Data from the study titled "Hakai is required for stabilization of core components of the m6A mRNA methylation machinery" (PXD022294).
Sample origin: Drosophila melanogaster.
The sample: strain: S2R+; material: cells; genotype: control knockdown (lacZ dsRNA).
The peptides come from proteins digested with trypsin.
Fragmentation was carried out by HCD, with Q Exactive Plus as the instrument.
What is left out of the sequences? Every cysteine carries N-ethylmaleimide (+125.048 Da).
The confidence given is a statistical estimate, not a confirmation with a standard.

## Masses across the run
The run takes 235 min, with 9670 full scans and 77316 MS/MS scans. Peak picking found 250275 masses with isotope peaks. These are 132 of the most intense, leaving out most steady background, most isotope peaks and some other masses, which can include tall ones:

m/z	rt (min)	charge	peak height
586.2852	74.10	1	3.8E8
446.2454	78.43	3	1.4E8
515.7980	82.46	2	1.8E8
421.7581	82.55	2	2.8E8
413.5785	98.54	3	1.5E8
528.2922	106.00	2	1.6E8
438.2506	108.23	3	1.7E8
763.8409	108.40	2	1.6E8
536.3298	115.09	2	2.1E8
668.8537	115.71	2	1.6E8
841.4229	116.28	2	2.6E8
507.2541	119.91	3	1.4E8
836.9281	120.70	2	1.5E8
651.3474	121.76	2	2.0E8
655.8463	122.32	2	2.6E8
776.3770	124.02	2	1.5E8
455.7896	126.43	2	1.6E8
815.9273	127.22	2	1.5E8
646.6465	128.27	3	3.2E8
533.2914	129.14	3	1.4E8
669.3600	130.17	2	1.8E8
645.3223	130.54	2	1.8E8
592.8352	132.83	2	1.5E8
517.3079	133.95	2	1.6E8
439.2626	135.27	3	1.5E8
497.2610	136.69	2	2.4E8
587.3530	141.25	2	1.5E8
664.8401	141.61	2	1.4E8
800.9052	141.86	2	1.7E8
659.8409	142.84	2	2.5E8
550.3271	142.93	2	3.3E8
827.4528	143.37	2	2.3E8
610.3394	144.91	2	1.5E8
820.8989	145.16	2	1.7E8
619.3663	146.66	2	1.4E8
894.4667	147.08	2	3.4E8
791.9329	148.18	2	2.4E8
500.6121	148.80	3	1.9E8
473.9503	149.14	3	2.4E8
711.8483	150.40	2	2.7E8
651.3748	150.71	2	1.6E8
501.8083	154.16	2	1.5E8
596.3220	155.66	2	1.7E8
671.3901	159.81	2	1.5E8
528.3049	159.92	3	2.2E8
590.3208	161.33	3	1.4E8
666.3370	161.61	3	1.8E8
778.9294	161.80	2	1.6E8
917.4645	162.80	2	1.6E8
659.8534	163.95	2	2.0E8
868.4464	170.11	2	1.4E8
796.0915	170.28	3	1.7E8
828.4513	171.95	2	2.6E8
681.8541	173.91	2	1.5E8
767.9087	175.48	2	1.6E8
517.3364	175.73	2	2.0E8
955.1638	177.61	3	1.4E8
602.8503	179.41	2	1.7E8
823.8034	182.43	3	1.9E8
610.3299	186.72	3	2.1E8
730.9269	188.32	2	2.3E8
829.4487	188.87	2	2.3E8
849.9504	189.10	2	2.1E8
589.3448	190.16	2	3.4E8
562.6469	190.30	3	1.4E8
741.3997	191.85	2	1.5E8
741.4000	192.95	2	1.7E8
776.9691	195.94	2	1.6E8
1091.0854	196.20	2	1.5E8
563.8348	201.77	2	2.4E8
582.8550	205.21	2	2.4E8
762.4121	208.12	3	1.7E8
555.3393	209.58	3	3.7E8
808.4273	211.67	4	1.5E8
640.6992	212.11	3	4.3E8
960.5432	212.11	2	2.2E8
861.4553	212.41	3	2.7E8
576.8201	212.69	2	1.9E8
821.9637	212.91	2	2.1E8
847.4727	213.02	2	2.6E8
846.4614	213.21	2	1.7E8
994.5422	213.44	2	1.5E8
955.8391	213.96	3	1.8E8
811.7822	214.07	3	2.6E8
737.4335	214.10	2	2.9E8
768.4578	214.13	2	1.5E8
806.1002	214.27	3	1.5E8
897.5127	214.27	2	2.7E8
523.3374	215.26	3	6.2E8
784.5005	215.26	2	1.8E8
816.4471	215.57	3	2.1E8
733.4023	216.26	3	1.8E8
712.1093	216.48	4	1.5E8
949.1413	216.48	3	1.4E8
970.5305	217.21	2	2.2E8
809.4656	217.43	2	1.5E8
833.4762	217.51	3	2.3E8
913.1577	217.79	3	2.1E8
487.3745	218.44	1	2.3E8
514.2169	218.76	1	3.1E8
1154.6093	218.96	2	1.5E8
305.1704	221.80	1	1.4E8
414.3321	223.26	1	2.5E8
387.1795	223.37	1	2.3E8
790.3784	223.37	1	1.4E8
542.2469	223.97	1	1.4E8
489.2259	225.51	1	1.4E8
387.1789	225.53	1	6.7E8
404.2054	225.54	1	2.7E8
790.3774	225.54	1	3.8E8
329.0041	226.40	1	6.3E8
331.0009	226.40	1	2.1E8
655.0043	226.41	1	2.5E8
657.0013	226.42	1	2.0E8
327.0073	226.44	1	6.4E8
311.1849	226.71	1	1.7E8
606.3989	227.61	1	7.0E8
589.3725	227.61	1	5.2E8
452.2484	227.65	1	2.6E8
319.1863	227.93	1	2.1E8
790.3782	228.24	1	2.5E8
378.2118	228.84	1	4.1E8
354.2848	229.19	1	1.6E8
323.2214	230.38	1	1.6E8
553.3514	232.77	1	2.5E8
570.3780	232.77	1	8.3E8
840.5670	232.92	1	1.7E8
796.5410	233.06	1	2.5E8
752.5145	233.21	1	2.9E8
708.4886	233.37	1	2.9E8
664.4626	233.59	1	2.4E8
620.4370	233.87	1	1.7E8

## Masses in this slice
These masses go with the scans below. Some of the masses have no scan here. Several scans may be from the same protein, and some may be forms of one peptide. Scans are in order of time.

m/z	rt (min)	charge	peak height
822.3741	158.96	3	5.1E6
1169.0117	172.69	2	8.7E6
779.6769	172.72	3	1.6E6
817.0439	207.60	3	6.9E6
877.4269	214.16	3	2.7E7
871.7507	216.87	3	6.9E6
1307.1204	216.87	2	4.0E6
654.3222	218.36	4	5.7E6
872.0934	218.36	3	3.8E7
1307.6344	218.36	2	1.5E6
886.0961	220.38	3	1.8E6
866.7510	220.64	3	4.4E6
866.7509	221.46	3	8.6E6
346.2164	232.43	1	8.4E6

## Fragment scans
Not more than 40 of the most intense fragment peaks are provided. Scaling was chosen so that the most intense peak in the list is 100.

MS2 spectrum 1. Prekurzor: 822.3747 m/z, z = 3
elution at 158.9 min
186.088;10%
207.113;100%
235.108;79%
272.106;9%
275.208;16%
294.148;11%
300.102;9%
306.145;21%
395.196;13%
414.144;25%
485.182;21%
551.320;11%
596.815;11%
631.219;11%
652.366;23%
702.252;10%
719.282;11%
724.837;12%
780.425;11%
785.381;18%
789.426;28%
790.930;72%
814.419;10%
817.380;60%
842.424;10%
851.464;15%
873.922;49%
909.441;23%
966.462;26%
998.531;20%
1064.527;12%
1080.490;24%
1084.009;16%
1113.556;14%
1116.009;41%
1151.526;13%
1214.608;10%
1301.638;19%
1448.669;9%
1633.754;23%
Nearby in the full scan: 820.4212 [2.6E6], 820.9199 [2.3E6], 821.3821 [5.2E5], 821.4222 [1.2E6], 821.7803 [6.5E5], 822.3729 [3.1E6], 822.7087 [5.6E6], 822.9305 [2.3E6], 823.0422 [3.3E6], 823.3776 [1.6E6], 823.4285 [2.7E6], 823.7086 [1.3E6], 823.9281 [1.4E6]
Assignments: int NA = 186.088, a2 = 207.113, b2 = 235.108, int AC-CO = 272.106, y2 = 275.208, int AC = 300.102, b3 = 306.145, int ACN = 414.144, int AACN = 485.182, y4 = 551.320, b5-NH3 = 631.219, y5 = 652.366, b6-NH3 = 702.252, b6 = 719.282, y12²⁺ = 724.837, y6 = 780.425, y14-CH4SO²⁺ = 785.381, y14²⁺ = 817.380, y7 = 851.464, y15²⁺ = 873.922, y16²⁺ = 909.441, y17²⁺ = 966.462, y8 = 998.531, y18²⁺ = 1080.490, y19-CH4SO²⁺ = 1084.009, y9 = 1113.556, y19²⁺ = 1116.009, y20²⁺ = 1151.526, y10 = 1214.608, y11 = 1301.638, y12 = 1448.669, y14 = 1633.754
Assignment: YAACNAIGQM(+15.99)STDFAQTFEKK
Estimated confidence: near certain
Alternative assignments: none found
Source protein: FI07923p (Karybeta3, Q9VN44)

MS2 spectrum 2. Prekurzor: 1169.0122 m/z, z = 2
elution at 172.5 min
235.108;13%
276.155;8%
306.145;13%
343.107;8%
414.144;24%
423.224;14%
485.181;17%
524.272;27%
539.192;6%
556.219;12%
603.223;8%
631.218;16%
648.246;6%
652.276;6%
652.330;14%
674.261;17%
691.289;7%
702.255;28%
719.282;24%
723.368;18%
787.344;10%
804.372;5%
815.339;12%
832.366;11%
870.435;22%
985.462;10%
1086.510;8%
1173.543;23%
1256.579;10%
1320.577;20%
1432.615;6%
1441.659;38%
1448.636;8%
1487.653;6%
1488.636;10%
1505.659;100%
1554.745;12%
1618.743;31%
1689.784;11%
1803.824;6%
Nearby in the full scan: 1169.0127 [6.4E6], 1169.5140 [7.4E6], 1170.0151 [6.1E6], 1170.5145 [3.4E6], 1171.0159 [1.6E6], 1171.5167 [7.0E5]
Relative to scan 1, this peptide measures about 128.09 Da lighter. The peaks in common include scan 1's b2, b3 and b6. Moved by the same mass: that scan's y4 to 423.224 (y3 here), y5 to 524.272 (y4 here), y6 to 652.330 (y5 here), y7 to 723.368 (y6 here), y8 to 870.435 (y7 here).
Assignments: b2 = 235.108, y2 = 276.155, b3 = 306.145, int CN = 343.107, int ACN = 414.144, y3 = 423.224, int AACN = 485.181, y4 = 524.272, b5-NH3 = 631.218, b5 = 648.246, y11-NH3²⁺ = 652.276, y5 = 652.330, a6 = 691.289, b6-NH3 = 702.255, b6 = 719.282, y6 = 723.368, a7 = 804.372, b7-NH3 = 815.339, b7 = 832.366, y7 = 870.435, y8 = 985.462, y9 = 1086.510, y10 = 1173.543, y11-CH4SO = 1256.579, y11 = 1320.577, y13-CH4SO = 1441.659, y12 = 1448.636, y13-H2O = 1487.653, y13-NH3 = 1488.636, y13 = 1505.659, y14-CH4SO = 1554.745, y14 = 1618.743, y15 = 1689.784, y16 = 1803.824
Assignment: YAACNAIGQM(+15.99)STDFAQTFEK
Estimated confidence: near certain
Alternative assignments: none found
Source protein: FI07923p (Karybeta3, Q9VN44)

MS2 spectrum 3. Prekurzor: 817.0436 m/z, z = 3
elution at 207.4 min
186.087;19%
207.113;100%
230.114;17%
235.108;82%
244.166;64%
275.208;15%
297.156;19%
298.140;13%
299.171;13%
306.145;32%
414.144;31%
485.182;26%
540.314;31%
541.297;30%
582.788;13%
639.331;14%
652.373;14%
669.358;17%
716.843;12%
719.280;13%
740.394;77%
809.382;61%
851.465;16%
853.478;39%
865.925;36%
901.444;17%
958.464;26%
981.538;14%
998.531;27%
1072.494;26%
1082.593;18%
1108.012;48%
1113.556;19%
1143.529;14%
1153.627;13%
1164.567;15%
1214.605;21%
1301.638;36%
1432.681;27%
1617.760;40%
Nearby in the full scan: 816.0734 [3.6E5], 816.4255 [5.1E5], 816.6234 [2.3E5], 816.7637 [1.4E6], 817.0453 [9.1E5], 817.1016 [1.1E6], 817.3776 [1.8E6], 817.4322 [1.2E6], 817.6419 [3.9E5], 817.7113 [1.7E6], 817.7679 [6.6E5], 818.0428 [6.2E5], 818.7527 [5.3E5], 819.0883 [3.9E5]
Relative to scan 1, this peptide measures about 15.99 Da lighter. Recurring here: that scan's b6, y2, y5, y7, y8, y9, y10 and y11. Shifted by that mass, divided by the ion's charge: that scan's y12 to 1432.681, y12²⁺ to 716.843, y14 to 1617.760, y14²⁺ to 809.382, y15²⁺ to 865.925.
Assignments: int NA = 186.087, a2 = 207.113, int QT = 230.114, b2 = 235.108, y2 = 275.208, int NAI = 299.171, b3 = 306.145, int ACN = 414.144, int AACN = 485.182, y5 = 652.373, y12²⁺ = 716.843, b6 = 719.280, y14²⁺ = 809.382, y7 = 851.465, y15²⁺ = 865.925, y16²⁺ = 901.444, y17²⁺ = 958.464, y8 = 998.531, y18²⁺ = 1072.494, y19²⁺ = 1108.012, y9 = 1113.556, y20²⁺ = 1143.529, y10 = 1214.605, y11 = 1301.638, y12 = 1432.681, y14 = 1617.760
Assignment: YAACNAIGQMSTDFAQTFEKK
Estimated confidence: near certain
Alternative assignments: none found
Source protein: FI07923p (Karybeta3, Q9VN44)

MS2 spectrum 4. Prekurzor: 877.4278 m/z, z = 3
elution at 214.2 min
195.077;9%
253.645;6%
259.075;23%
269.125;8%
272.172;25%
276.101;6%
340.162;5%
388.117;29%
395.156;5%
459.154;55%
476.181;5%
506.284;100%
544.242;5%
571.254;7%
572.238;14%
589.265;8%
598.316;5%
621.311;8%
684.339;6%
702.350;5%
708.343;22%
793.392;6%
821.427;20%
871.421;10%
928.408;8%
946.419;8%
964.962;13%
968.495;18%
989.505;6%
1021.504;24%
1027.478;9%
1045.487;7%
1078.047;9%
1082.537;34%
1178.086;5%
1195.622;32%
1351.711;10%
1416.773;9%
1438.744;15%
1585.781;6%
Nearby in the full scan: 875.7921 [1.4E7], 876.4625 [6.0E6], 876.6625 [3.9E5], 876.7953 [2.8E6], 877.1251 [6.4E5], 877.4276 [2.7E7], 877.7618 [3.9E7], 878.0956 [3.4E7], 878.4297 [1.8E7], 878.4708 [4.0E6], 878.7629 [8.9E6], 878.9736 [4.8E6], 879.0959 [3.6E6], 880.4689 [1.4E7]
Assignments: y4²⁺ = 253.645, b2-NH3 = 259.075, y2 = 272.172, b2 = 276.101, b3-NH3 = 388.117, b4-NH3 = 459.154, b4 = 476.181, y4 = 506.284, b5-H2O = 571.254, b5-NH3 = 572.238, b5 = 589.265, y10²⁺ = 598.316, y5 = 621.311, b6-H2O = 684.339, b6 = 702.350, y6 = 708.343, y14²⁺ = 793.392, y7 = 821.427, p-H2O³⁺ = 871.421, b8-H2O = 928.408, b8 = 946.419, y17²⁺ = 964.962, y8 = 968.495, y18-CH4SO²⁺ = 989.505, y18²⁺ = 1021.504, b9-H2O = 1027.478, b9 = 1045.487, y19²⁺ = 1078.047, y9 = 1082.537, y21²⁺ = 1178.086, y10 = 1195.622, y12 = 1351.711, y13 = 1438.744, y14 = 1585.781
Assignment: QM(+15.99)EAILDEVM(+15.99)SGVLNFLSDPHPR
Estimated confidence: near certain
Alternative assignments: none found
Source protein: FI07923p (Karybeta3, Q9VN44)

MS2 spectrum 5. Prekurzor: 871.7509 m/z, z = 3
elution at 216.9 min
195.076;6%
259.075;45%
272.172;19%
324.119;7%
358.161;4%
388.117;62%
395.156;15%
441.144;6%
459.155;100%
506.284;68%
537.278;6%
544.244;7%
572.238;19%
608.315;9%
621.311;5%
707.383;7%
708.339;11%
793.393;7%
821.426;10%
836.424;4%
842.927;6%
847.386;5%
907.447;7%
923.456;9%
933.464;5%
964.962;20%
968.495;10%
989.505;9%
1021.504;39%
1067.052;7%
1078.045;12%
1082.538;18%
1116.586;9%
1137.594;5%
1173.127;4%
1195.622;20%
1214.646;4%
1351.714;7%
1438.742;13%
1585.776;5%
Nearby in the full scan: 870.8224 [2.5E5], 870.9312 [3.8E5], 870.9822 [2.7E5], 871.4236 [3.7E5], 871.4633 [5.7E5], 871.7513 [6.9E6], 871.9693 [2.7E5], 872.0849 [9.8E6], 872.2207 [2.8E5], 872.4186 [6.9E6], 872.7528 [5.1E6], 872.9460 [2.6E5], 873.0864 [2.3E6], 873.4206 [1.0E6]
Compared with scan 4, this peptide measures about 17.03 Da lighter. The peaks in common include scan 4's y10, y12, y13, y14, y14²⁺, y17²⁺, y18²⁺ and y19²⁺. Shifted by that mass: that scan's b2 to 259.075, b4 to 459.155, b5 to 572.238.
Assignments: b2-CH4SO = 195.076, b2 = 259.075, y2 = 272.172, b3-CH4SO = 324.119, int LDE = 358.161, b3 = 388.117, b4-CH4SO = 395.156, b4-H2O = 441.144, b4 = 459.155, y4 = 506.284, a5 = 544.244, b5 = 572.238, y5 = 621.311, y6 = 708.339, y14²⁺ = 793.393, y7 = 821.426, y15²⁺ = 842.927, y16²⁺ = 907.447, y17²⁺ = 964.962, y8 = 968.495, y18-CH4SO²⁺ = 989.505, y18²⁺ = 1021.504, y19²⁺ = 1078.045, y9 = 1082.538, y10 = 1195.622, y12 = 1351.714, y13 = 1438.742, y14 = 1585.776
Assignment: (-17.03)-QM(+15.99)EAILDEVM(+15.99)SGVLNFLSDPHPR
Estimated confidence: near certain
Alternative assignments: none found
Source protein: FI07923p (Karybeta3, Q9VN44)

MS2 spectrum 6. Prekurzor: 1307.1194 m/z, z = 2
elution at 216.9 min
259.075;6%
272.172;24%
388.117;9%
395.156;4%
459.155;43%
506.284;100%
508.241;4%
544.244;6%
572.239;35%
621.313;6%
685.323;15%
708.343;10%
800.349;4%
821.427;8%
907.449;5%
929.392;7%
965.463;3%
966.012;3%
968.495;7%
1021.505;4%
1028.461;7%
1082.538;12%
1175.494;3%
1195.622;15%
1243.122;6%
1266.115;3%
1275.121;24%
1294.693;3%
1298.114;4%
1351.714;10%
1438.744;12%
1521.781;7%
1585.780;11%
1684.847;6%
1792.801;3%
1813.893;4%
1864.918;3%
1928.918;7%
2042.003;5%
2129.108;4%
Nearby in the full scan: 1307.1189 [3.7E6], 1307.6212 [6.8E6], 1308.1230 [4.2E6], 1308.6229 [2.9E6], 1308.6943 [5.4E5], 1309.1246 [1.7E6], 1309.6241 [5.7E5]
The same neutral mass as scan 5, at another charge and at about the same time. The peaks in common include scan 5's y8, y9, y10, y12, y13, y14, y16²⁺ and y18²⁺.
Assignments: b2 = 259.075, y2 = 272.172, b3 = 388.117, b4-CH4SO = 395.156, b4 = 459.155, y4 = 506.284, b5-CH4SO = 508.241, a5 = 544.244, b5 = 572.239, y5 = 621.313, b6 = 685.323, y6 = 708.343, b7 = 800.349, y7 = 821.427, y16²⁺ = 907.449, b8 = 929.392, y8 = 968.495, y18²⁺ = 1021.505, b9 = 1028.461, y9 = 1082.538, b10 = 1175.494, y10 = 1195.622, p-CH4SO²⁺ = 1275.121, y11 = 1294.693, p-H2O²⁺ = 1298.114, y12 = 1351.714, y13 = 1438.744, y14-CH4SO = 1521.781, y14 = 1585.780, y15 = 1684.847, b16 = 1792.801, y16 = 1813.893, y17-CH4SO = 1864.918, y17 = 1928.918, y18 = 2042.003
Assignment: (-17.03)-QM(+15.99)EAILDEVM(+15.99)SGVLNFLSDPHPR
Estimated confidence: near certain
Alternative assignments: none found
Source protein: FI07923p (Karybeta3, Q9VN44)

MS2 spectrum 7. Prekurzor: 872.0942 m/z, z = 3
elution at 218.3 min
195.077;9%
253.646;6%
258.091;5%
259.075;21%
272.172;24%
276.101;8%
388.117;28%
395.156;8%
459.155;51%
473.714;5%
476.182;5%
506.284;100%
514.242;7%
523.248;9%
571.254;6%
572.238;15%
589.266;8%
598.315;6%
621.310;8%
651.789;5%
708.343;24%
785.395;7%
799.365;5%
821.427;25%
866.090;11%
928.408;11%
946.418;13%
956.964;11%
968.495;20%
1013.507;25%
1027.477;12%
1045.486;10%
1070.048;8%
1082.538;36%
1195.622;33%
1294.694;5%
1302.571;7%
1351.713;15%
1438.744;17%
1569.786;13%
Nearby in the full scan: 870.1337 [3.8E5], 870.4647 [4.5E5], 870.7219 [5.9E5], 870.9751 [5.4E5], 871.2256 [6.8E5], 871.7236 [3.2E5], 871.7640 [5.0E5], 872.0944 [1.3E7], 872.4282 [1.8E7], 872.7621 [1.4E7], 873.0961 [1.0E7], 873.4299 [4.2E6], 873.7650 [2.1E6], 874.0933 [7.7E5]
Compared with scan 4, the neutral mass is about 16.00 Da lighter. Recurring here: that scan's y6, y7, y8, y9, y10, y10²⁺, y12 and y13. Moved by the same mass, divided by the ion's charge: scan 4's y14 to 1569.786, y14²⁺ to 785.395, y17²⁺ to 956.964, y18²⁺ to 1013.507, y19²⁺ to 1070.048.
Assignments: y4²⁺ = 253.646, b2-H2O = 258.091, b2-NH3 = 259.075, y2 = 272.172, b2 = 276.101, b3-NH3 = 388.117, b4-NH3 = 459.155, b4 = 476.182, y4 = 506.284, b5-H2O = 571.254, b5-NH3 = 572.238, b5 = 589.266, y10²⁺ = 598.315, y5 = 621.310, y6 = 708.343, y14²⁺ = 785.395, b7-H2O = 799.365, y7 = 821.427, p-H2O³⁺ = 866.090, b8-H2O = 928.408, b8 = 946.418, y17²⁺ = 956.964, y8 = 968.495, y18²⁺ = 1013.507, b9-H2O = 1027.477, b9 = 1045.486, y19²⁺ = 1070.048, y9 = 1082.538, y10 = 1195.622, y11 = 1294.694, b12-H2O = 1302.571, y12 = 1351.713, y13 = 1438.744, y14 = 1569.786
Assignment: QM(+15.99)EAILDEVMSGVLNFLSDPHPR
Estimated confidence: near certain
Alternative assignments: none found
Source protein: FI07923p (Karybeta3, Q9VN44)

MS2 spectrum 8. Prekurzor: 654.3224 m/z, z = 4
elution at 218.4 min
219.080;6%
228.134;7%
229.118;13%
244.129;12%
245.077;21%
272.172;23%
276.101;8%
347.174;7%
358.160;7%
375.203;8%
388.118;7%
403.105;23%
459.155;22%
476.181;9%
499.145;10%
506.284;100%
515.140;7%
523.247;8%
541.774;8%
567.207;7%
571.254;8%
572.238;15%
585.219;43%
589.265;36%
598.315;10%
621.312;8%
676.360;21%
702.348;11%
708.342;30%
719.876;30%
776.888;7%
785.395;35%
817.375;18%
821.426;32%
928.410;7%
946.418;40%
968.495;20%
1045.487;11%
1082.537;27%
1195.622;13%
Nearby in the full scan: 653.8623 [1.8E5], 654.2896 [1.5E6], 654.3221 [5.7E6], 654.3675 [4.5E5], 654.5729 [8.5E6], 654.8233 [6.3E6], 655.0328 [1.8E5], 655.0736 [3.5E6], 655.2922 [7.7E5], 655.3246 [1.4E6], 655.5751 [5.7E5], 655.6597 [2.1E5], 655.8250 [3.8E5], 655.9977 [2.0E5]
The same neutral mass as scan 7, in a different charge state and at about the same time. The peaks in common include that scan's y5, y6, y7, y8, y9, y10, y10²⁺ and y14²⁺.
Assignments: int MS = 219.080, int LN = 228.134, int LD = 229.118, int SGV = 244.129, int DE = 245.077, y2 = 272.172, b2 = 276.101, int LDE = 358.160, int LNF = 375.203, b3-NH3 = 388.118, b4-NH3 = 459.155, b4 = 476.181, y4 = 506.284, y9²⁺ = 541.774, b5-H2O = 571.254, b5-NH3 = 572.238, b5 = 589.265, y10²⁺ = 598.315, y5 = 621.312, y12²⁺ = 676.360, b6 = 702.348, y6 = 708.342, y13²⁺ = 719.876, y14-NH3²⁺ = 776.888, y14²⁺ = 785.395, b7 = 817.375, y7 = 821.426, b8-H2O = 928.410, b8 = 946.418, y8 = 968.495, b9 = 1045.487, y9 = 1082.537, y10 = 1195.622
Assignment: QM(+15.99)EAILDEVMSGVLNFLSDPHPR
Estimated confidence: near certain
Alternative assignments: none found
Source protein: FI07923p (Karybeta3, Q9VN44)

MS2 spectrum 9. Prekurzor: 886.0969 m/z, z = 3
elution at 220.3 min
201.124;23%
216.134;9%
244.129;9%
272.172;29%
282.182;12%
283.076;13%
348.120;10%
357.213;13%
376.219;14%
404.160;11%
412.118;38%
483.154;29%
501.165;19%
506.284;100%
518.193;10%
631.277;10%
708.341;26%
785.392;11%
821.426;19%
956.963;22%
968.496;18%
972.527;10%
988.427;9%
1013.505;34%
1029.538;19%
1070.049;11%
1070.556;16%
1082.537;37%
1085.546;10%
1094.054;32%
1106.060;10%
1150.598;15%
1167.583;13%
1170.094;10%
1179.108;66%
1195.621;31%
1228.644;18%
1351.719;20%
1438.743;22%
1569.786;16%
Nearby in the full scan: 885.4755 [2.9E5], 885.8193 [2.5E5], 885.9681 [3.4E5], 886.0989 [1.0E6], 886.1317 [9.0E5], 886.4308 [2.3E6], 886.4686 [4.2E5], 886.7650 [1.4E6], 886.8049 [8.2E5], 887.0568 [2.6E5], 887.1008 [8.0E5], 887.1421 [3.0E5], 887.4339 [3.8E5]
Relative to scan 4, this peptide measures about 26.01 Da heavier. The peaks in common include that scan's y4, y6, y7, y8, y9, y10, y12 and y13.
Assignments: int LS = 201.124, int SGV = 244.129, y2 = 272.172, int M(+15.99)EA = 348.120, int SGVL = 357.213, b4-NH3 = 501.165, y4 = 506.284, b4 = 518.193, b5 = 631.277, y6 = 708.341, y14²⁺ = 785.392, y7 = 821.426, y17²⁺ = 956.963, y8 = 968.496, b8 = 988.427, y18²⁺ = 1013.505, y19²⁺ = 1070.049, y19²⁺ isotope = 1070.556, y9 = 1082.537, y21²⁺ = 1170.094, y10 = 1195.621, y12 = 1351.719, y13 = 1438.743, y14 = 1569.786
Assignment: (+42.01)-QM(+15.99)EAILDEVMSGVLNFLSDPHPR
Estimated confidence: very likely
Alternative assignments: none found
Source protein: FI07923p (Karybeta3, Q9VN44)

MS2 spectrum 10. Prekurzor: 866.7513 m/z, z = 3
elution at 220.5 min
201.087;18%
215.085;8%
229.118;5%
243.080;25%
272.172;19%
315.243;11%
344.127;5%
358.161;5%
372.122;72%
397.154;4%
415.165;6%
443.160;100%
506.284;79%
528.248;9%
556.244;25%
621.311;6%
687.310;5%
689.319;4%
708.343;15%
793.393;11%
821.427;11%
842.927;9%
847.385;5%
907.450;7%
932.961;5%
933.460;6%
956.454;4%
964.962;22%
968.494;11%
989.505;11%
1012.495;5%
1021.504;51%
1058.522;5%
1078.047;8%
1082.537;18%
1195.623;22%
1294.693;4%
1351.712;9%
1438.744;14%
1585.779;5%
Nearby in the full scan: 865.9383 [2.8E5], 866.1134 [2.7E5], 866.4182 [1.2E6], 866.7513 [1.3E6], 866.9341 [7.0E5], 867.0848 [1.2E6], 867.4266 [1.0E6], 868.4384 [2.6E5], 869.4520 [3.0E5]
Compared with scan 8, the neutral mass is about 16.03 Da lighter. Recurring here: scan 8's y2, y4, y5, y6, y7, y8, y9 and y10.
Assignments: int EA = 201.087, int LD = 229.118, b2-NH3 = 243.080, y2 = 272.172, int LDE = 358.161, b3-NH3 = 372.122, b4-NH3 = 443.160, y4 = 506.284, b5-NH3 = 556.244, y5 = 621.311, y6 = 708.343, y7 = 821.427, y8 = 968.494, y9 = 1082.537, y10 = 1195.623, y11 = 1294.693, y12 = 1351.712, y13 = 1438.744
Assignment: QMEAILDEVMSGVLNFLSDPHPR
Estimated confidence: very likely
Alternative assignments: none found
Source protein: FI07923p (Karybeta3, Q9VN44)

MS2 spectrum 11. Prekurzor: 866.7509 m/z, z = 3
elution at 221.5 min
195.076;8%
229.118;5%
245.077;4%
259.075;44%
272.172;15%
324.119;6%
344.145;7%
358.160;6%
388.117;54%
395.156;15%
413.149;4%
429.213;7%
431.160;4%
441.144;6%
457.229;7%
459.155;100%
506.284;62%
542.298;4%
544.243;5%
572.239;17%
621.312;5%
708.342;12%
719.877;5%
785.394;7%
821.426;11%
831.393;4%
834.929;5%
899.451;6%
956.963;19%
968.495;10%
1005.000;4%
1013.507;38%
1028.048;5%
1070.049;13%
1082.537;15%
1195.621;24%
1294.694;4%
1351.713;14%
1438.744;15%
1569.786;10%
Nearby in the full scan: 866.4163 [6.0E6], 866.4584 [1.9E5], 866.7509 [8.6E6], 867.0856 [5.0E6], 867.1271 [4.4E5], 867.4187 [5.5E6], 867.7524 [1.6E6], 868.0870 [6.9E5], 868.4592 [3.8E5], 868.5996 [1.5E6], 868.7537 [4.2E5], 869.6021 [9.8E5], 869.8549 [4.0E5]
Same precursor as scan 10. Shared peaks include scan 10's y6, y7, y8, y9, y10, y11, y12 and y13.
Assignments: int LD = 229.118, int DE = 245.077, y2 = 272.172, int DEV = 344.145, int LDE = 358.160, int LDEV = 457.229, y4 = 506.284, y5 = 621.312, y6 = 708.342, y13²⁺ = 719.877, y14²⁺ = 785.394, y7 = 821.426, y15²⁺ = 834.929, y16²⁺ = 899.451, y17²⁺ = 956.963, y8 = 968.495, y18-NH3²⁺ = 1005.000, y18²⁺ = 1013.507, y19²⁺ = 1070.049, y9 = 1082.537, y10 = 1195.621, y11 = 1294.694, y12 = 1351.713, y13 = 1438.744, y14 = 1569.786
Assignment: QMEAILDEVMSGVLNFLSDPHPR
Estimated confidence: very likely
Alternative assignments: none found
Source protein: FI07923p (Karybeta3, Q9VN44)

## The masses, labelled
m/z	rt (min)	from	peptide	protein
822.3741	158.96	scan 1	YAACNAIGQM(+15.99)STDFAQTFEKK	Karybeta3
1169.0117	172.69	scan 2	YAACNAIGQM(+15.99)STDFAQTFEK	Karybeta3
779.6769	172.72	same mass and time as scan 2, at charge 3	YAACNAIGQM(+15.99)STDFAQTFEK	Karybeta3
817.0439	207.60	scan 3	YAACNAIGQMSTDFAQTFEKK	Karybeta3
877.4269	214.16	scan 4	QM(+15.99)EAILDEVM(+15.99)SGVLNFLSDPHPR	Karybeta3
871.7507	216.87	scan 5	(-17.03)-QM(+15.99)EAILDEVM(+15.99)SGVLNFLSDPHPR	Karybeta3
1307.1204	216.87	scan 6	(-17.03)-QM(+15.99)EAILDEVM(+15.99)SGVLNFLSDPHPR	Karybeta3
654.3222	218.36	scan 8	QM(+15.99)EAILDEVMSGVLNFLSDPHPR	Karybeta3
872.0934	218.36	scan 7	QM(+15.99)EAILDEVMSGVLNFLSDPHPR	Karybeta3
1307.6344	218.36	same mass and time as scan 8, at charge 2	QM(+15.99)EAILDEVMSGVLNFLSDPHPR	Karybeta3
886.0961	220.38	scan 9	(+42.01)-QM(+15.99)EAILDEVMSGVLNFLSDPHPR	Karybeta3
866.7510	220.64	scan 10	QMEAILDEVMSGVLNFLSDPHPR	Karybeta3
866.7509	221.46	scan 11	QMEAILDEVMSGVLNFLSDPHPR	Karybeta3
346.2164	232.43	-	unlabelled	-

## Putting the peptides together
- Scans 1, 2, 3, 4, 5, 6, 7, 8, 9, 10 and 11: 3 peptides of FI07923p (Karybeta3, Q9VN44). These scans cover residues 393-415 and 418-438 of its 1105 residues.